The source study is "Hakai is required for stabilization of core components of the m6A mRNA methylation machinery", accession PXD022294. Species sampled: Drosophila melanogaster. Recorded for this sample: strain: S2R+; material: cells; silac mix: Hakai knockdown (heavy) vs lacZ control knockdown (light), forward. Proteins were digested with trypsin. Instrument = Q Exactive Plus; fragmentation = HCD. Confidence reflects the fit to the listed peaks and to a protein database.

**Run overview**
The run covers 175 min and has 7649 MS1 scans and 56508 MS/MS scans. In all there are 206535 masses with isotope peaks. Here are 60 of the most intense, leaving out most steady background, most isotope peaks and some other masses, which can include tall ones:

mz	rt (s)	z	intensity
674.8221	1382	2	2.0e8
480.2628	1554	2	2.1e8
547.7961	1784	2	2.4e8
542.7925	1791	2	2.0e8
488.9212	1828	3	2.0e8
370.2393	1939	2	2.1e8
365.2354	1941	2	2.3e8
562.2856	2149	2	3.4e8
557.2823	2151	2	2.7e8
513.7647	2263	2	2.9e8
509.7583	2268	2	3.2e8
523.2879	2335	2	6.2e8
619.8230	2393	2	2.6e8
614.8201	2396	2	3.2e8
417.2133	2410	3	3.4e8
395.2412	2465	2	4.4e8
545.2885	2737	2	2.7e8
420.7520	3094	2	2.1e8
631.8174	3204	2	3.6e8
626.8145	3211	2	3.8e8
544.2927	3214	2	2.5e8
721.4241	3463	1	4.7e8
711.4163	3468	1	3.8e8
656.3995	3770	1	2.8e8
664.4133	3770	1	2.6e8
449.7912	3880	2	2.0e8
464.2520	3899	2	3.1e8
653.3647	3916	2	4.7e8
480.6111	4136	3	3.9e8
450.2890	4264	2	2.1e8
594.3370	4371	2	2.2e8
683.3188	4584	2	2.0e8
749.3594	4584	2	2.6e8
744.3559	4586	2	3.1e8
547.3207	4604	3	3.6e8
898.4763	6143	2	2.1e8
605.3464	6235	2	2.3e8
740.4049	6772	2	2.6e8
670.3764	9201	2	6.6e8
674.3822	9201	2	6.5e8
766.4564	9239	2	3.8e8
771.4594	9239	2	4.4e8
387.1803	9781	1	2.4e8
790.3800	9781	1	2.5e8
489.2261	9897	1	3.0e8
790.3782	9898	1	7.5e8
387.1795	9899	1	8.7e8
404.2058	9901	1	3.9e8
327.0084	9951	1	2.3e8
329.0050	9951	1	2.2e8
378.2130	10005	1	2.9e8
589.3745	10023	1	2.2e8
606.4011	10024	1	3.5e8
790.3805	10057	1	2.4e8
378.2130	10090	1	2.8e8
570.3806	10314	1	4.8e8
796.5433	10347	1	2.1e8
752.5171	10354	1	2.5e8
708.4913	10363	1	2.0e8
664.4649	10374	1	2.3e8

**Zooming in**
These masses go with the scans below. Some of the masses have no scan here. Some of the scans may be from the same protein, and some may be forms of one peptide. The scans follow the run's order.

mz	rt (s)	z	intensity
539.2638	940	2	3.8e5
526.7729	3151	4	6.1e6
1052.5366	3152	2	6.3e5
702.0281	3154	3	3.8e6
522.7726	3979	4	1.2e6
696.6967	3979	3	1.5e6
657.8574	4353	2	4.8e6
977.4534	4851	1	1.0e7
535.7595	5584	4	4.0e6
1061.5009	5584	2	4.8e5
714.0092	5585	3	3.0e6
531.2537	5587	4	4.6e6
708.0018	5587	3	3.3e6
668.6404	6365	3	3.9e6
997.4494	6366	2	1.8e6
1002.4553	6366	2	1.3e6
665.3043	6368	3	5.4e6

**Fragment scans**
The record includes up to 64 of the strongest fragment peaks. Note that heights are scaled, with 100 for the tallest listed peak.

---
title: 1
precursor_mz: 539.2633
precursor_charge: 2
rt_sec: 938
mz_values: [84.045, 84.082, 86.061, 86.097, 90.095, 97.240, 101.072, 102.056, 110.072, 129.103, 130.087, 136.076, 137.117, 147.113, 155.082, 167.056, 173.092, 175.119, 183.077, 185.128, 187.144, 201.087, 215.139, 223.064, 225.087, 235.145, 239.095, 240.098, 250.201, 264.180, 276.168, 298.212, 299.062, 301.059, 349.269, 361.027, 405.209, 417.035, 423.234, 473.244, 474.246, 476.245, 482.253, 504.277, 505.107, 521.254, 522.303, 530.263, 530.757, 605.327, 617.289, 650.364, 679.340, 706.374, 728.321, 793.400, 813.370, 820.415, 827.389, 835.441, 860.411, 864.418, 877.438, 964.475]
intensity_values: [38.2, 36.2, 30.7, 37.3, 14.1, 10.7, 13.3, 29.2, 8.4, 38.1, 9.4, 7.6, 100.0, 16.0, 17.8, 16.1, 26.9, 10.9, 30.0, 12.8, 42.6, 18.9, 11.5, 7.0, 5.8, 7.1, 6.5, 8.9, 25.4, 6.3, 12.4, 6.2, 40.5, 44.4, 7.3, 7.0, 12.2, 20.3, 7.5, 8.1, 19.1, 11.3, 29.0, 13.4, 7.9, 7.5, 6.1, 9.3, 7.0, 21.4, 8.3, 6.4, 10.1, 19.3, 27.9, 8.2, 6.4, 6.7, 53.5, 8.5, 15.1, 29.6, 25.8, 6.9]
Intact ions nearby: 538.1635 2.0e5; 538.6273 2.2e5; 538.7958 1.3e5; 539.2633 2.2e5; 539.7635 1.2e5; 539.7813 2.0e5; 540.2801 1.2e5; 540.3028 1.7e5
Fragment annotation:
  175.12 y1
  276.17 y2
  405.21 y3
  504.28 y4
  605.33 y5
  706.37 y6
  820.42 y7
  877.44 y8
  964.48 y9
  201.09 b2
  860.41 y8-NH3
  183.08 b2-H2O
  240.10 b3-H2O
  86.06 a1
  173.09 a2
  84.05 imm E-H2O
  102.06 imm E
Rank 1: [Acetyl]-ASGNTTVETR (confidence 80%)
Protein: Bifunctional purine biosynthesis protein ATIC (BEST:GH11240, Q9VC18), if the peptide is right

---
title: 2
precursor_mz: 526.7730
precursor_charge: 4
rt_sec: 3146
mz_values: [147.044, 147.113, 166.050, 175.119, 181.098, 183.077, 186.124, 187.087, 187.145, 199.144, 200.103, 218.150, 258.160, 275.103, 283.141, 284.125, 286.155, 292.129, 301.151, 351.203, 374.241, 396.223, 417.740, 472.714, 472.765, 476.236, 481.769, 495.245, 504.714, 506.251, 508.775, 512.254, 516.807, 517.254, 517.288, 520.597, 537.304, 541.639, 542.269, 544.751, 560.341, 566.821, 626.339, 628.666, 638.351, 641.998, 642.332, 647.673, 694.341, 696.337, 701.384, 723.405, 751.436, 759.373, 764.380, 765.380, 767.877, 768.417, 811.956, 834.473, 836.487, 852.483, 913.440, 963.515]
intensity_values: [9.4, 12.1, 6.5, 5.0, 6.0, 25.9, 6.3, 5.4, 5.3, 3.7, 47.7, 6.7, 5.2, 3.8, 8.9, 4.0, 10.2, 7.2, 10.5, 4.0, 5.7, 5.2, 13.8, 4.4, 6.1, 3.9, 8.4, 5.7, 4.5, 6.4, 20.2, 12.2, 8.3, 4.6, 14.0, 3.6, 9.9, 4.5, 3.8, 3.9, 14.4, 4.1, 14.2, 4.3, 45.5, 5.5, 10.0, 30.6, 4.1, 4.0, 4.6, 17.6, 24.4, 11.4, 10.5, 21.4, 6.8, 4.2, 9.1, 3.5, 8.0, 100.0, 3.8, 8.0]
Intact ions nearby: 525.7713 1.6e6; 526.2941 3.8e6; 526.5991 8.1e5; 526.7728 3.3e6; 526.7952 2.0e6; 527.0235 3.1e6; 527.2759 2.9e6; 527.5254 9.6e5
Fragment annotation:
  147.11 y1
  218.15 y2
  560.34 y5
  723.41 y6
  836.49 y7
  566.82 y10(2+)
  811.96 y14(2+)
  541.64 y14(3+)
  628.67 y16(3+)
  647.67 y17(3+)
Rank 1: YGM[Oxidation]NPHQKPAQLYTQLAK (confidence 99%)
Protein: Bifunctional purine biosynthesis protein ATIC (BEST:GH11240, Q9VC18)

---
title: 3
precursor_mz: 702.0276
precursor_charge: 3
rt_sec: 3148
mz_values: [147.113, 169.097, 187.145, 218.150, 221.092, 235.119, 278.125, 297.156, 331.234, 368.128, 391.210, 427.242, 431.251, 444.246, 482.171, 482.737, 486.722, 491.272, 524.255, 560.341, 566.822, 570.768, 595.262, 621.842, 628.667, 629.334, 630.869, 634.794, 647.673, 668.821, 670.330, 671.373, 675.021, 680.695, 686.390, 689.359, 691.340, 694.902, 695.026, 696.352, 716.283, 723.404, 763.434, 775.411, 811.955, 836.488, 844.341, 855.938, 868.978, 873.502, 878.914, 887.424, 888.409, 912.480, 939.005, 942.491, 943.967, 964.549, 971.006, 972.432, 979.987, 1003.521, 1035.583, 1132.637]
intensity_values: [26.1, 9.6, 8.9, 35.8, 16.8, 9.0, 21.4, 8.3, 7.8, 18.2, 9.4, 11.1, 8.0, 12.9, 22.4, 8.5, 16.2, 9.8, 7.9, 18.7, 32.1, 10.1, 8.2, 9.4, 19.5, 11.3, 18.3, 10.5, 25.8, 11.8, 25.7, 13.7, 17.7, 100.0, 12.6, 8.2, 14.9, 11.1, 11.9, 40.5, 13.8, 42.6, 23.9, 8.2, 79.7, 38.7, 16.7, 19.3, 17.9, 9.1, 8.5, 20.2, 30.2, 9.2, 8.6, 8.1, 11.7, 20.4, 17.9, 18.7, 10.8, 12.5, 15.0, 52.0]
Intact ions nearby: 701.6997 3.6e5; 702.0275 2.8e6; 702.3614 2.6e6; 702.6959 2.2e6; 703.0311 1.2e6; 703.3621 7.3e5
Same neutral mass as scan 2, in a different charge state and at about the same time. Shared peaks include that scan's y2, y5, y6, y7, y10(2+), y14(2+), y16(3+) and y17(3+).
Fragment annotation:
  147.11 y1
  218.15 y2
  331.23 y3
  560.34 y5
  723.40 y6
  836.49 y7
  964.55 y8
  1035.58 y9
  1132.64 y10
  566.82 y10(2+)
  630.87 y11(2+)
  694.90 y12(2+)
  763.43 y13(2+)
  811.96 y14(2+)
  868.98 y15(2+)
  942.49 y16(2+)
  628.67 y16(3+)
  971.01 y17(2+)
  647.67 y17(3+)
  221.09 b2
  368.13 b3
  482.17 b4
  716.28 b6
  844.34 b7
  972.43 b8
  486.72 b8(2+)
  570.77 b10(2+)
  634.79 b11(2+)
  691.34 b12(2+)
  887.42 b15(2+)
  943.97 b16(2+)
  686.39 y12-NH3(2+)
  939.01 y17-CH4SO(2+)
  878.91 b15-NH3(2+)
  680.70 p-CH4SO(3+)
  696.35 p-NH3(3+)
  169.10 int. PA
  235.12 int. PH
  297.16 int. PAQ
  491.27 int. PHQK
Rank 1: YGM[Oxidation]NPHQKPAQLYTQLAK (confidence 99%)
Protein: Bifunctional purine biosynthesis protein ATIC (BEST:GH11240, Q9VC18)

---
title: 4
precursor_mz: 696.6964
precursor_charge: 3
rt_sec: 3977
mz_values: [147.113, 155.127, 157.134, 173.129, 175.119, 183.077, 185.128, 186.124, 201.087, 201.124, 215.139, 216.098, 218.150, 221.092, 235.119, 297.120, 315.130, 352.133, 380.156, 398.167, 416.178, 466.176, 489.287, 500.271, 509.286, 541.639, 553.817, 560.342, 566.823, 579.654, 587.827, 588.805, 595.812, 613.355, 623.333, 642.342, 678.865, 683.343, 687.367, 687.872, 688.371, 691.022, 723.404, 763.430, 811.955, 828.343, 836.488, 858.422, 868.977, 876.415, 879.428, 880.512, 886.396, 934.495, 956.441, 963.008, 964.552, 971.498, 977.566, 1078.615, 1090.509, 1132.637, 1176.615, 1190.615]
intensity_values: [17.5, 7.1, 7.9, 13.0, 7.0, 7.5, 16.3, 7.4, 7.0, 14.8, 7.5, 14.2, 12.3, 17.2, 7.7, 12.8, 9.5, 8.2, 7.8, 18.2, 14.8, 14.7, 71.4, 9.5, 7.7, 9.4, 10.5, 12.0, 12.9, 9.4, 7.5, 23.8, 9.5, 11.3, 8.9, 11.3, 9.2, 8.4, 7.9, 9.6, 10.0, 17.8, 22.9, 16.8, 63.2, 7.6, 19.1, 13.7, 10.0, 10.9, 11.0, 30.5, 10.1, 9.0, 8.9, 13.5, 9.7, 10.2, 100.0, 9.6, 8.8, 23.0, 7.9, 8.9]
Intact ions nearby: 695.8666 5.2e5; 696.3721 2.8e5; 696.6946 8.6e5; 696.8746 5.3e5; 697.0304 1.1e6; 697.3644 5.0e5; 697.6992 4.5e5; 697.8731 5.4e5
Against scan 3, this peptide measures about 15.99 Da lighter. The peaks in common include scan 3's y6, y7, y8, y10, y10(2+), y13(2+), y14(2+) and y15(2+). Moved by the same mass, divided by the ion's charge: that scan's b3 to 352.13, b4 to 466.18, b7 to 828.34, b8 to 956.44, b12(2+) to 683.34.
Fragment annotation:
  147.11 y1
  218.15 y2
  560.34 y5
  723.40 y6
  836.49 y7
  964.55 y8
  1132.64 y10
  566.82 y10(2+)
  763.43 y13(2+)
  811.96 y14(2+)
  868.98 y15(2+)
  579.65 y15(3+)
  934.50 y16(2+)
  623.33 y16(3+)
  963.01 y17(2+)
  642.34 y17(3+)
  221.09 b2
  352.13 b3
  466.18 b4
  828.34 b7
  956.44 b8
  683.34 b12(2+)
  879.43 b15(2+)
  201.12 y2-NH3
  509.29 y9-H2O(2+)
  691.02 p-NH3(3+)
Rank 1: YGMNPHQKPAQLYTQLAK (confidence 99%)
Protein: Bifunctional purine biosynthesis protein ATIC (BEST:GH11240, Q9VC18)

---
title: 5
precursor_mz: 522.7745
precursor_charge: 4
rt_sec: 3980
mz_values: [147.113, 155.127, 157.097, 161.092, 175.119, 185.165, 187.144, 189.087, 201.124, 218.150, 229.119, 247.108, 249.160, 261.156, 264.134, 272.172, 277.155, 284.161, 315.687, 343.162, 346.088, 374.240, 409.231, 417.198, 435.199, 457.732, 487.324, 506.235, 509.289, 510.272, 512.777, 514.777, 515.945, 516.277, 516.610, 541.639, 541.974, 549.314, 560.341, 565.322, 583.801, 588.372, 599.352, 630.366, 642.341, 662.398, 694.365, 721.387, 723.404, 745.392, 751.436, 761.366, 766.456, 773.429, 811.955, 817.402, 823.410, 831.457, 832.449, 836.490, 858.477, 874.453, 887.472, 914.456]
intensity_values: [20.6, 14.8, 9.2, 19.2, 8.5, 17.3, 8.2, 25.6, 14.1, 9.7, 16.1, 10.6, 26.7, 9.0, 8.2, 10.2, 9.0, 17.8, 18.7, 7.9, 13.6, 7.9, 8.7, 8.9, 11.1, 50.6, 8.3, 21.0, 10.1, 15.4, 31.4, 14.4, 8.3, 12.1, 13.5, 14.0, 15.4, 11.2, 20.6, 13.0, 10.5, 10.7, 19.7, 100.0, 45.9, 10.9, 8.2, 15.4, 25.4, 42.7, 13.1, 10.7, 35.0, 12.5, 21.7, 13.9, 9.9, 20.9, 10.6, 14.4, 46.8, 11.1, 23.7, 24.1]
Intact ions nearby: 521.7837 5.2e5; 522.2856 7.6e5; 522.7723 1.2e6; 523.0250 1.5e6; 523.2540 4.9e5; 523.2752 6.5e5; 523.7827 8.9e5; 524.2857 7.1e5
Same neutral mass as scan 4, in a different charge state and at about the same time. The peaks in common include scan 4's y1, y2, y5, y6, y7, y14(2+) and y17(3+).
Fragment annotation:
  147.11 y1
  218.15 y2
  560.34 y5
  723.40 y6
  836.49 y7
  509.29 y13(3+)
  811.96 y14(2+)
  541.64 y14(3+)
  642.34 y17(3+)
  201.12 y2-NH3
  541.97 y14(3+) isotope
Rank 1: YGMNPHQKPAQLYTQLAK (confidence 90%)
Protein: Bifunctional purine biosynthesis protein ATIC (BEST:GH11240, Q9VC18)

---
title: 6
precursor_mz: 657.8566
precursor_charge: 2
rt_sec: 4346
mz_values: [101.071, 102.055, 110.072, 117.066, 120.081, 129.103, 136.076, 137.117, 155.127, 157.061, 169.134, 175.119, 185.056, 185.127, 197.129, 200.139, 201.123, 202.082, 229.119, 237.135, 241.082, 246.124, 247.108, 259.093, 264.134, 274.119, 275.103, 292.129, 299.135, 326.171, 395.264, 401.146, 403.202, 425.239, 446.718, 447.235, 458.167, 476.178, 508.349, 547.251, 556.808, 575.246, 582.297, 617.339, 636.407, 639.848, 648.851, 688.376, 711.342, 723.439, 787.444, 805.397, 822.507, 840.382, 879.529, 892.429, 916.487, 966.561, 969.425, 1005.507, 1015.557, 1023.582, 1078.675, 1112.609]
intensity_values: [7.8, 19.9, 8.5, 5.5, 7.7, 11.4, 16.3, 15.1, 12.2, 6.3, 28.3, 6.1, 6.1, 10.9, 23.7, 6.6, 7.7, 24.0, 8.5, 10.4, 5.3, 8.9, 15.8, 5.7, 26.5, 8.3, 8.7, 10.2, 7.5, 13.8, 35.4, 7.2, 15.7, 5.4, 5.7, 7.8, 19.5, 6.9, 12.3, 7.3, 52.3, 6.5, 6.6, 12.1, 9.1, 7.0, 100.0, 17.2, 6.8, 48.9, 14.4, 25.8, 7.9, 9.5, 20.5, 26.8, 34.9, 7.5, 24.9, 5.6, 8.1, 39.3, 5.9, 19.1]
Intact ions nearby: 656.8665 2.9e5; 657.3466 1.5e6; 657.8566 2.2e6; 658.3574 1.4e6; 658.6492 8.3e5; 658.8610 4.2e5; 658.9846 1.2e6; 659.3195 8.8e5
Fragment annotation:
  185.13 y1
  395.26 y3
  508.35 y4
  636.41 y5
  723.44 y6
  822.51 y7
  879.53 y8
  966.56 y9
  1023.58 y10
  292.13 b2
  274.12 b2-H2O
  275.10 b2-NH3
  476.18 b5-NH3
  575.25 b6-NH3
  101.07 a1
  264.13 a2
  648.85 p-H2O(2+)
  202.08 int. GSG
  136.08 imm Y
Rank 1: QYGSGVSQLPLR[Label:13C(6)15N(4)] (confidence 99%)
Protein: Bifunctional purine biosynthesis protein ATIC (BEST:GH11240, Q9VC18)

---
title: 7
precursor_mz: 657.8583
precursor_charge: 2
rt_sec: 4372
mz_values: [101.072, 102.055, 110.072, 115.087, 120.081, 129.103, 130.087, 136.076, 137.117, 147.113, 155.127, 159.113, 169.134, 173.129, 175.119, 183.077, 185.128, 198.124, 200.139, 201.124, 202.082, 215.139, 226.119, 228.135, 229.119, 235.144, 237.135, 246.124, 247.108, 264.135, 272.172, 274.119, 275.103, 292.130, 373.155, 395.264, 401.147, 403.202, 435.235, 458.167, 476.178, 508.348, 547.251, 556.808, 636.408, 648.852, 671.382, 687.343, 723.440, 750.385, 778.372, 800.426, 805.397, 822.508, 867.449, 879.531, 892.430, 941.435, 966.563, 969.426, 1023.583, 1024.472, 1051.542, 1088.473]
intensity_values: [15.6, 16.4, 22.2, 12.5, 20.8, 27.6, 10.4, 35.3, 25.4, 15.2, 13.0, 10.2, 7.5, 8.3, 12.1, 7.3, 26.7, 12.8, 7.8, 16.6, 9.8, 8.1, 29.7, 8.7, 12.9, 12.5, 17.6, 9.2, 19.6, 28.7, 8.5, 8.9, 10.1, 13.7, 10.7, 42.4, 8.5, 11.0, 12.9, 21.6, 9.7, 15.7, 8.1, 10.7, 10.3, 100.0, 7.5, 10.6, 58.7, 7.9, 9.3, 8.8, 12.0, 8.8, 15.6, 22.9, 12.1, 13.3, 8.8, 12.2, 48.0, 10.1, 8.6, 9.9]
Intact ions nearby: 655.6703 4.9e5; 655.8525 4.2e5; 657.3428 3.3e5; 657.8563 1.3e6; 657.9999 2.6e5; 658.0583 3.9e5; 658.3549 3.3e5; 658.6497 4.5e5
The same precursor as scan 6 and at about the same time. Recurring here: scan 6's y3, y4, y5, y6, y7, y8, y9 and y10.
Fragment annotation:
  185.13 y1
  395.26 y3
  508.35 y4
  636.41 y5
  723.44 y6
  822.51 y7
  879.53 y8
  966.56 y9
  1023.58 y10
  292.13 b2
  274.12 b2-H2O
  275.10 b2-NH3
  476.18 b5-NH3
  101.07 a1
  264.14 a2
  648.85 p-H2O(2+)
  202.08 int. GSG
  136.08 imm Y
Rank 1: QYGSGVSQLPLR[Label:13C(6)15N(4)] (confidence 99%)
Protein: Bifunctional purine biosynthesis protein ATIC (BEST:GH11240, Q9VC18)

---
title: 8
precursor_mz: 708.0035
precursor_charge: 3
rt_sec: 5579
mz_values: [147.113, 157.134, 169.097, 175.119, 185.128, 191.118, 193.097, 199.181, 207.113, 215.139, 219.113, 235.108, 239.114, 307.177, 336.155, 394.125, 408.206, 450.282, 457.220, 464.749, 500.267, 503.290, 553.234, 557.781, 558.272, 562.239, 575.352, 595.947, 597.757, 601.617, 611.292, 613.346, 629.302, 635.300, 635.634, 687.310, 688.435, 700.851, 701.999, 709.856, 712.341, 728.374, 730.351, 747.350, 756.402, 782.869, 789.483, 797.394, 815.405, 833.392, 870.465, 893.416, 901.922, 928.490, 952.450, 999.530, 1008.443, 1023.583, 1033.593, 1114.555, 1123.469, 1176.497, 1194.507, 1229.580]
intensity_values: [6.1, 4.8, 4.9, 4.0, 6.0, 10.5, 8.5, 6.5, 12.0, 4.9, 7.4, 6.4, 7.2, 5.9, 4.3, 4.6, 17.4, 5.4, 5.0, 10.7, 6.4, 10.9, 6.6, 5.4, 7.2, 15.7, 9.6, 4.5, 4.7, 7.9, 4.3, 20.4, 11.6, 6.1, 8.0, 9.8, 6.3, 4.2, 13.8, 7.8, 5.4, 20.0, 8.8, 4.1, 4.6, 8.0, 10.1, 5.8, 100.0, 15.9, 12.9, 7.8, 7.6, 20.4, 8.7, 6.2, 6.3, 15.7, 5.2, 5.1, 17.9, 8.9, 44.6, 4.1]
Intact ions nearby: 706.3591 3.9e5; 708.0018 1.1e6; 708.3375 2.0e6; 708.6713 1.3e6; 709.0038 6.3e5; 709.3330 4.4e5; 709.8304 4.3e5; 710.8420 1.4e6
Fragment annotation:
  147.11 y1
  450.28 y3
  613.35 y4
  307.18 y4(2+)
  728.37 y5
  815.41 y6
  408.21 y6(2+)
  928.49 y7
  464.75 y7(2+)
  999.53 y8
  500.27 y8(2+)
  1114.56 y9
  557.78 y9(2+)
  1229.58 y10
  747.35 y12(2+)
  782.87 y13(2+)
  833.39 y14(2+)
  901.92 y15(2+)
  601.62 y15(3+)
  952.45 y16(2+)
  635.30 y16(3+)
  219.11 b2
  457.22 b4
  558.27 b5
  629.30 b6
  730.35 b7
  893.42 b8
  1008.44 b9
  1123.47 b10
  562.24 b10(2+)
  1194.51 b11
  597.76 b11(2+)
  797.39 y6-H2O
  611.29 b6-H2O
  712.34 b7-H2O
  553.23 b10-H2O(2+)
  1176.50 b11-H2O
  191.12 a2
  702.00 p-H2O(3+)
  157.13 int. AI-CO
  185.13 int. AI
  239.11 int. TH
  336.16 int. ATY
  394.13 int. YDD
  635.63 y16(3+) isotope
Rank 1: AFTHTATYDDAISDYFRK (confidence 99%)
Protein: Bifunctional purine biosynthesis protein ATIC (BEST:GH11240, Q9VC18)

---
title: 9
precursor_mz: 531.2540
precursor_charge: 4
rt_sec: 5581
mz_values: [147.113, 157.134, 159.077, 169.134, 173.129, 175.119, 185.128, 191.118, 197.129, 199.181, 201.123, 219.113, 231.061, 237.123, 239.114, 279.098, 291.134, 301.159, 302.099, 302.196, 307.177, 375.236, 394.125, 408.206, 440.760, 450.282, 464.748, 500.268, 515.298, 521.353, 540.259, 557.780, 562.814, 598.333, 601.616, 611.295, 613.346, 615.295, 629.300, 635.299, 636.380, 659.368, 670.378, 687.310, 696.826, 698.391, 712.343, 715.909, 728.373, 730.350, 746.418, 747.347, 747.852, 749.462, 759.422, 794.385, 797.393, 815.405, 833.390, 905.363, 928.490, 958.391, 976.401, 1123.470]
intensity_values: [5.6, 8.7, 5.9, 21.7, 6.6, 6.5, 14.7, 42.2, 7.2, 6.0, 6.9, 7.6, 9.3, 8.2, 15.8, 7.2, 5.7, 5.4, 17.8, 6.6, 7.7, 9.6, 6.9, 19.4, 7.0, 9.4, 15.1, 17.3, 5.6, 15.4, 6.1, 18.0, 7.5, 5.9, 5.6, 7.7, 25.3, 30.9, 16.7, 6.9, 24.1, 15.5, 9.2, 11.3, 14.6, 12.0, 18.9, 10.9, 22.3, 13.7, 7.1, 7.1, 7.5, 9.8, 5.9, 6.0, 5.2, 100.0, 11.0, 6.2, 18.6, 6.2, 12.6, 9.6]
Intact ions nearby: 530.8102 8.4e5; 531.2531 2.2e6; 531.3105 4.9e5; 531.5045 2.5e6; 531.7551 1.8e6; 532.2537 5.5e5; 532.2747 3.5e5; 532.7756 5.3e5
The same neutral mass as scan 8, at another charge and at about the same time. Recurring here: scan 8's y7, y7(2+), y8(2+), y9(2+), y12(2+), y14(2+), y15(3+) and y16(3+).
Fragment annotation:
  147.11 y1
  450.28 y3
  613.35 y4
  307.18 y4(2+)
  728.37 y5
  815.41 y6
  408.21 y6(2+)
  928.49 y7
  464.75 y7(2+)
  500.27 y8(2+)
  557.78 y9(2+)
  615.30 y10(2+)
  696.83 y11(2+)
  747.35 y12(2+)
  833.39 y14(2+)
  601.62 y15(3+)
  635.30 y16(3+)
  219.11 b2
  629.30 b6
  730.35 b7
  1123.47 b10
  797.39 y6-H2O
  540.26 b5-H2O
  611.30 b6-H2O
  712.34 b7-H2O
  191.12 a2
  157.13 int. AI-CO
  173.13 int. IS-CO
  185.13 int. AI
  201.12 int. IS
  231.06 int. DD
  239.11 int. TH
  279.10 int. YD
  302.10 int. DDA
  394.13 int. YDD
  747.85 y12(2+) isotope
Rank 1: AFTHTATYDDAISDYFRK (confidence 99%)
Protein: Bifunctional purine biosynthesis protein ATIC (BEST:GH11240, Q9VC18)

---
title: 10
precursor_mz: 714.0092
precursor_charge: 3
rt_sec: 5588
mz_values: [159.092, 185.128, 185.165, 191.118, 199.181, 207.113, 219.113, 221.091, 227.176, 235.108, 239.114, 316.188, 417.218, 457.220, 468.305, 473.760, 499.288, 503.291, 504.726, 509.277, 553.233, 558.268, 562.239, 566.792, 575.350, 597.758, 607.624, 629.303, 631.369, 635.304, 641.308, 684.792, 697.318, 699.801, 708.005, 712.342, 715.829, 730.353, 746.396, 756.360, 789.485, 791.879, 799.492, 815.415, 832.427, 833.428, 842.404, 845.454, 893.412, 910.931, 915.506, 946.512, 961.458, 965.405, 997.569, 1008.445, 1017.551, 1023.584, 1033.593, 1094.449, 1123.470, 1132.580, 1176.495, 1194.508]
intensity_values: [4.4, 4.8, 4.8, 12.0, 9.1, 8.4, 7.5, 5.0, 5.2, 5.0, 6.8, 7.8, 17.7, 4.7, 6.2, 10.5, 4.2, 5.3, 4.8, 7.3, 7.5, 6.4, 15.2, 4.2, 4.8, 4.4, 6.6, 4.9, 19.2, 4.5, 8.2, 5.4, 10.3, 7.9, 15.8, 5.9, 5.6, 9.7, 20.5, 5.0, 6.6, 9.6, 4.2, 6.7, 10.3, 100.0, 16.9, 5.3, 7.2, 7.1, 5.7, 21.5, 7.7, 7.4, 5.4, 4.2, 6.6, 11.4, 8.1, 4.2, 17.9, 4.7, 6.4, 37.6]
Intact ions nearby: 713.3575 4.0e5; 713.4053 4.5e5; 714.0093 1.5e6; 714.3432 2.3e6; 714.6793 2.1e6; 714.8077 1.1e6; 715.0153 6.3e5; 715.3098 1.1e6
Relative to scan 8, the neutral mass is about 18.02 Da heavier. The peaks in common include that scan's b6, b7, b8, b9, b10, b10(2+), b11 and b11(2+). Moved by the same mass, divided by the ion's charge: that scan's y3 to 468.31, y4 to 631.37, y4(2+) to 316.19, y5 to 746.40, y6 to 833.43.
Fragment annotation:
  468.31 y3
  631.37 y4
  316.19 y4(2+)
  746.40 y5
  833.43 y6
  417.22 y6(2+)
  946.51 y7
  473.76 y7(2+)
  1017.55 y8
  509.28 y8(2+)
  1132.58 y9
  566.79 y9(2+)
  756.36 y12(2+)
  791.88 y13(2+)
  842.40 y14(2+)
  910.93 y15(2+)
  607.62 y15(3+)
  961.46 y16(2+)
  641.31 y16(3+)
  219.11 b2
  457.22 b4
  558.27 b5
  629.30 b6
  730.35 b7
  893.41 b8
  1008.45 b9
  504.73 b9(2+)
  1123.47 b10
  562.24 b10(2+)
  1194.51 b11
  597.76 b11(2+)
  815.42 y6-H2O
  697.32 y11-NH3(2+)
  712.34 b7-H2O
  553.23 b10-H2O(2+)
  1176.50 b11-H2O
  191.12 a2
  708.01 p-H2O(3+)
  185.13 int. AI
  239.11 int. TH
Rank 1: AFTHTATYDDAISDYFR[Label:13C(6)15N(4)]K[Label:13C(6)15N(2)] (confidence 99%)
Protein: Bifunctional purine biosynthesis protein ATIC (BEST:GH11240, Q9VC18)

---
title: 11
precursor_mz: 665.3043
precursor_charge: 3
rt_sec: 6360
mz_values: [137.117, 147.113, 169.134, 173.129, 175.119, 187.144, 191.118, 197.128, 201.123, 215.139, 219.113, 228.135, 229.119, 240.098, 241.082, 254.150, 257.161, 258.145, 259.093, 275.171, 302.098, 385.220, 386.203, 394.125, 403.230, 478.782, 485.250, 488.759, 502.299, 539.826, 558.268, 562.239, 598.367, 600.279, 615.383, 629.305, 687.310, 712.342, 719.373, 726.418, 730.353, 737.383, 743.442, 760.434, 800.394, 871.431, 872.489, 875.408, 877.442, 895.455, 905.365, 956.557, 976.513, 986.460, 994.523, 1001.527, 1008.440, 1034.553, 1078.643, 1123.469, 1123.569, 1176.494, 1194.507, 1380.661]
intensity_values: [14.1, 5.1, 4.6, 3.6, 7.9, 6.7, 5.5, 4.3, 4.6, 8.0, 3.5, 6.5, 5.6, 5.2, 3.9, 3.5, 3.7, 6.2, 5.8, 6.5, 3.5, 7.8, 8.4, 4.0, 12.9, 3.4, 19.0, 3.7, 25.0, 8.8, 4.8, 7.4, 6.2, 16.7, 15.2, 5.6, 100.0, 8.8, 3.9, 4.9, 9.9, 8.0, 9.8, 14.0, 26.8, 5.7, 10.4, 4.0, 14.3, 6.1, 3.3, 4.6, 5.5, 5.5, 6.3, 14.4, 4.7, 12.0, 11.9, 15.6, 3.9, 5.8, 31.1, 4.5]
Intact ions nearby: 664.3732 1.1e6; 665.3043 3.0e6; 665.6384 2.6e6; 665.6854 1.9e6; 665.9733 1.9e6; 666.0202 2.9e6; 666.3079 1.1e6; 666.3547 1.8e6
Compared with scan 9, the neutral mass is about 128.10 Da lighter. Recurring here: scan 9's b2, b6, b7 and b10. Moved by the same mass: that scan's y4 to 485.25 (y3 here), y5 to 600.28 (y4 here), y6 to 687.31 (y5 here), y7 to 800.39 (y6 here).
Fragment annotation:
  175.12 y1
  485.25 y3
  600.28 y4
  687.31 y5
  800.39 y6
  871.43 y7
  986.46 y8
  219.11 b2
  558.27 b5
  629.31 b6
  730.35 b7
  1008.44 b9
  1123.47 b10
  562.24 b10(2+)
  1194.51 b11
  712.34 b7-H2O
  875.41 b8-H2O
  1176.49 b11-H2O
  191.12 a2
  173.13 int. IS-CO
  201.12 int. IS
  302.10 int. DDA
  394.13 int. YDD
Rank 1: AFTHTATYDDAISDYFR (confidence 99%)
Protein: Bifunctional purine biosynthesis protein ATIC (BEST:GH11240, Q9VC18)
Probably co-isolated: LTGPDGPVGTVEEQIVQQK, 3+, precursor 665.69. Ions: y1 147.11, b2 215.14, y2 275.17, y3 403.23, y4 502.30, y5 615.38, b8 737.38, y6 743.44, y7 872.49, b10 895.46, b11 994.52, y8 1001.53, b12 1123.57, b14 1380.66

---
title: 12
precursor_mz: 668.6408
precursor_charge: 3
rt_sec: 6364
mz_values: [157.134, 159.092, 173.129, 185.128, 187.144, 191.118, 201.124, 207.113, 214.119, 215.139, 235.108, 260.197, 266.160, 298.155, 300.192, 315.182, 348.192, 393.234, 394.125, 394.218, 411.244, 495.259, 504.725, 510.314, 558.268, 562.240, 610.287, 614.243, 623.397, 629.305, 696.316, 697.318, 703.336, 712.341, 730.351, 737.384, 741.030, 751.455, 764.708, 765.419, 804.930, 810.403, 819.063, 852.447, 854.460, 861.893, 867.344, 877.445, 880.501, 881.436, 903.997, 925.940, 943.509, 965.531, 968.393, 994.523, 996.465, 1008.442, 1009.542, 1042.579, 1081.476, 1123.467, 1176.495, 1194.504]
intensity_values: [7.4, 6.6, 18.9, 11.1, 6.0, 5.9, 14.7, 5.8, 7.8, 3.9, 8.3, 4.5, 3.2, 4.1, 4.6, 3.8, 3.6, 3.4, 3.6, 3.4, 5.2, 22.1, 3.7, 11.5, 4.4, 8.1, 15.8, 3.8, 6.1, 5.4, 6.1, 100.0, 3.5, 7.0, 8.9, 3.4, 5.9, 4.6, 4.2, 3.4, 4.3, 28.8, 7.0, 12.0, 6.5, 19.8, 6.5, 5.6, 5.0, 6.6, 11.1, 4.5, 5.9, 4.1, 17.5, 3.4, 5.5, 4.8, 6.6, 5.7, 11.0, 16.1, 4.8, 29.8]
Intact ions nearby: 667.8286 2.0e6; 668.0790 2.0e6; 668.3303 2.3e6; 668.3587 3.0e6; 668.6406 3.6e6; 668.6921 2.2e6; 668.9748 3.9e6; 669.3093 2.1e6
Compared with scan 11, this peptide measures about 10.01 Da heavier. The peaks in common include that scan's b5, b6, b7, b9, b10, b10(2+) and b11. Shifted by that mass: scan 11's y1 to 185.13, y3 to 495.26, y4 to 610.29, y5 to 697.32, y6 to 810.40.
Fragment annotation:
  185.13 y1
  495.26 y3
  610.29 y4
  697.32 y5
  810.40 y6
  881.44 y7
  996.47 y8
  558.27 b5
  629.31 b6
  730.35 b7
  1008.44 b9
  504.73 b9(2+)
  1123.47 b10
  562.24 b10(2+)
  1194.50 b11
  712.34 b7-H2O
  1176.50 b11-H2O
  191.12 a2
  173.13 int. IS-CO
  201.12 int. IS
  394.13 int. YDD
Rank 1: AFTHTATYDDAISDYFR[Label:13C(6)15N(4)] (confidence 99%)
Protein: Bifunctional purine biosynthesis protein ATIC (BEST:GH11240, Q9VC18)

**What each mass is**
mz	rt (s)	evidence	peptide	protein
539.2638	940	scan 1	[Acetyl]-ASGNTTVETR (uncertain)	Bifunctional purine biosynthesis protein ATIC (Q9VC18), if the peptide is right
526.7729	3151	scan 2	YGM[Oxidation]NPHQKPAQLYTQLAK	Bifunctional purine biosynthesis protein ATIC (Q9VC18)
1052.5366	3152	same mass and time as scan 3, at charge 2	YGM[Oxidation]NPHQKPAQLYTQLAK	Bifunctional purine biosynthesis protein ATIC (Q9VC18)
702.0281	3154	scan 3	YGM[Oxidation]NPHQKPAQLYTQLAK	Bifunctional purine biosynthesis protein ATIC (Q9VC18)
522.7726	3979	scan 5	YGMNPHQKPAQLYTQLAK	Bifunctional purine biosynthesis protein ATIC (Q9VC18)
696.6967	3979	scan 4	YGMNPHQKPAQLYTQLAK	Bifunctional purine biosynthesis protein ATIC (Q9VC18)
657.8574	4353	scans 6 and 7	QYGSGVSQLPLR[Label:13C(6)15N(4)]	Bifunctional purine biosynthesis protein ATIC (Q9VC18)
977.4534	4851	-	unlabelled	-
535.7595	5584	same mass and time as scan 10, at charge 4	AFTHTATYDDAISDYFR[Label:13C(6)15N(4)]K[Label:13C(6)15N(2)]	Bifunctional purine biosynthesis protein ATIC (Q9VC18)
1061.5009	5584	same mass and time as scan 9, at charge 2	AFTHTATYDDAISDYFRK	Bifunctional purine biosynthesis protein ATIC (Q9VC18)
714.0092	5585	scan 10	AFTHTATYDDAISDYFR[Label:13C(6)15N(4)]K[Label:13C(6)15N(2)]	Bifunctional purine biosynthesis protein ATIC (Q9VC18)
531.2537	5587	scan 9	AFTHTATYDDAISDYFRK	Bifunctional purine biosynthesis protein ATIC (Q9VC18)
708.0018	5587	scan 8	AFTHTATYDDAISDYFRK	Bifunctional purine biosynthesis protein ATIC (Q9VC18)
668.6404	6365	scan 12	AFTHTATYDDAISDYFR[Label:13C(6)15N(4)]	Bifunctional purine biosynthesis protein ATIC (Q9VC18)
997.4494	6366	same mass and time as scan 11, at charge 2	AFTHTATYDDAISDYFR	Bifunctional purine biosynthesis protein ATIC (Q9VC18)
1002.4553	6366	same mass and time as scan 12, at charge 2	AFTHTATYDDAISDYFR[Label:13C(6)15N(4)]	Bifunctional purine biosynthesis protein ATIC (Q9VC18)
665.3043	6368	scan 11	AFTHTATYDDAISDYFR	Bifunctional purine biosynthesis protein ATIC (Q9VC18)

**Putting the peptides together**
- Scans 2, 3, 4, 5, 6, 7, 8, 9, 10, 11 and 12: 4 peptides of Bifunctional purine biosynthesis protein ATIC (BEST:GH11240, Q9VC18). These scans cover residues 176-223 of its 590 residues. Scan 1 may belong here too.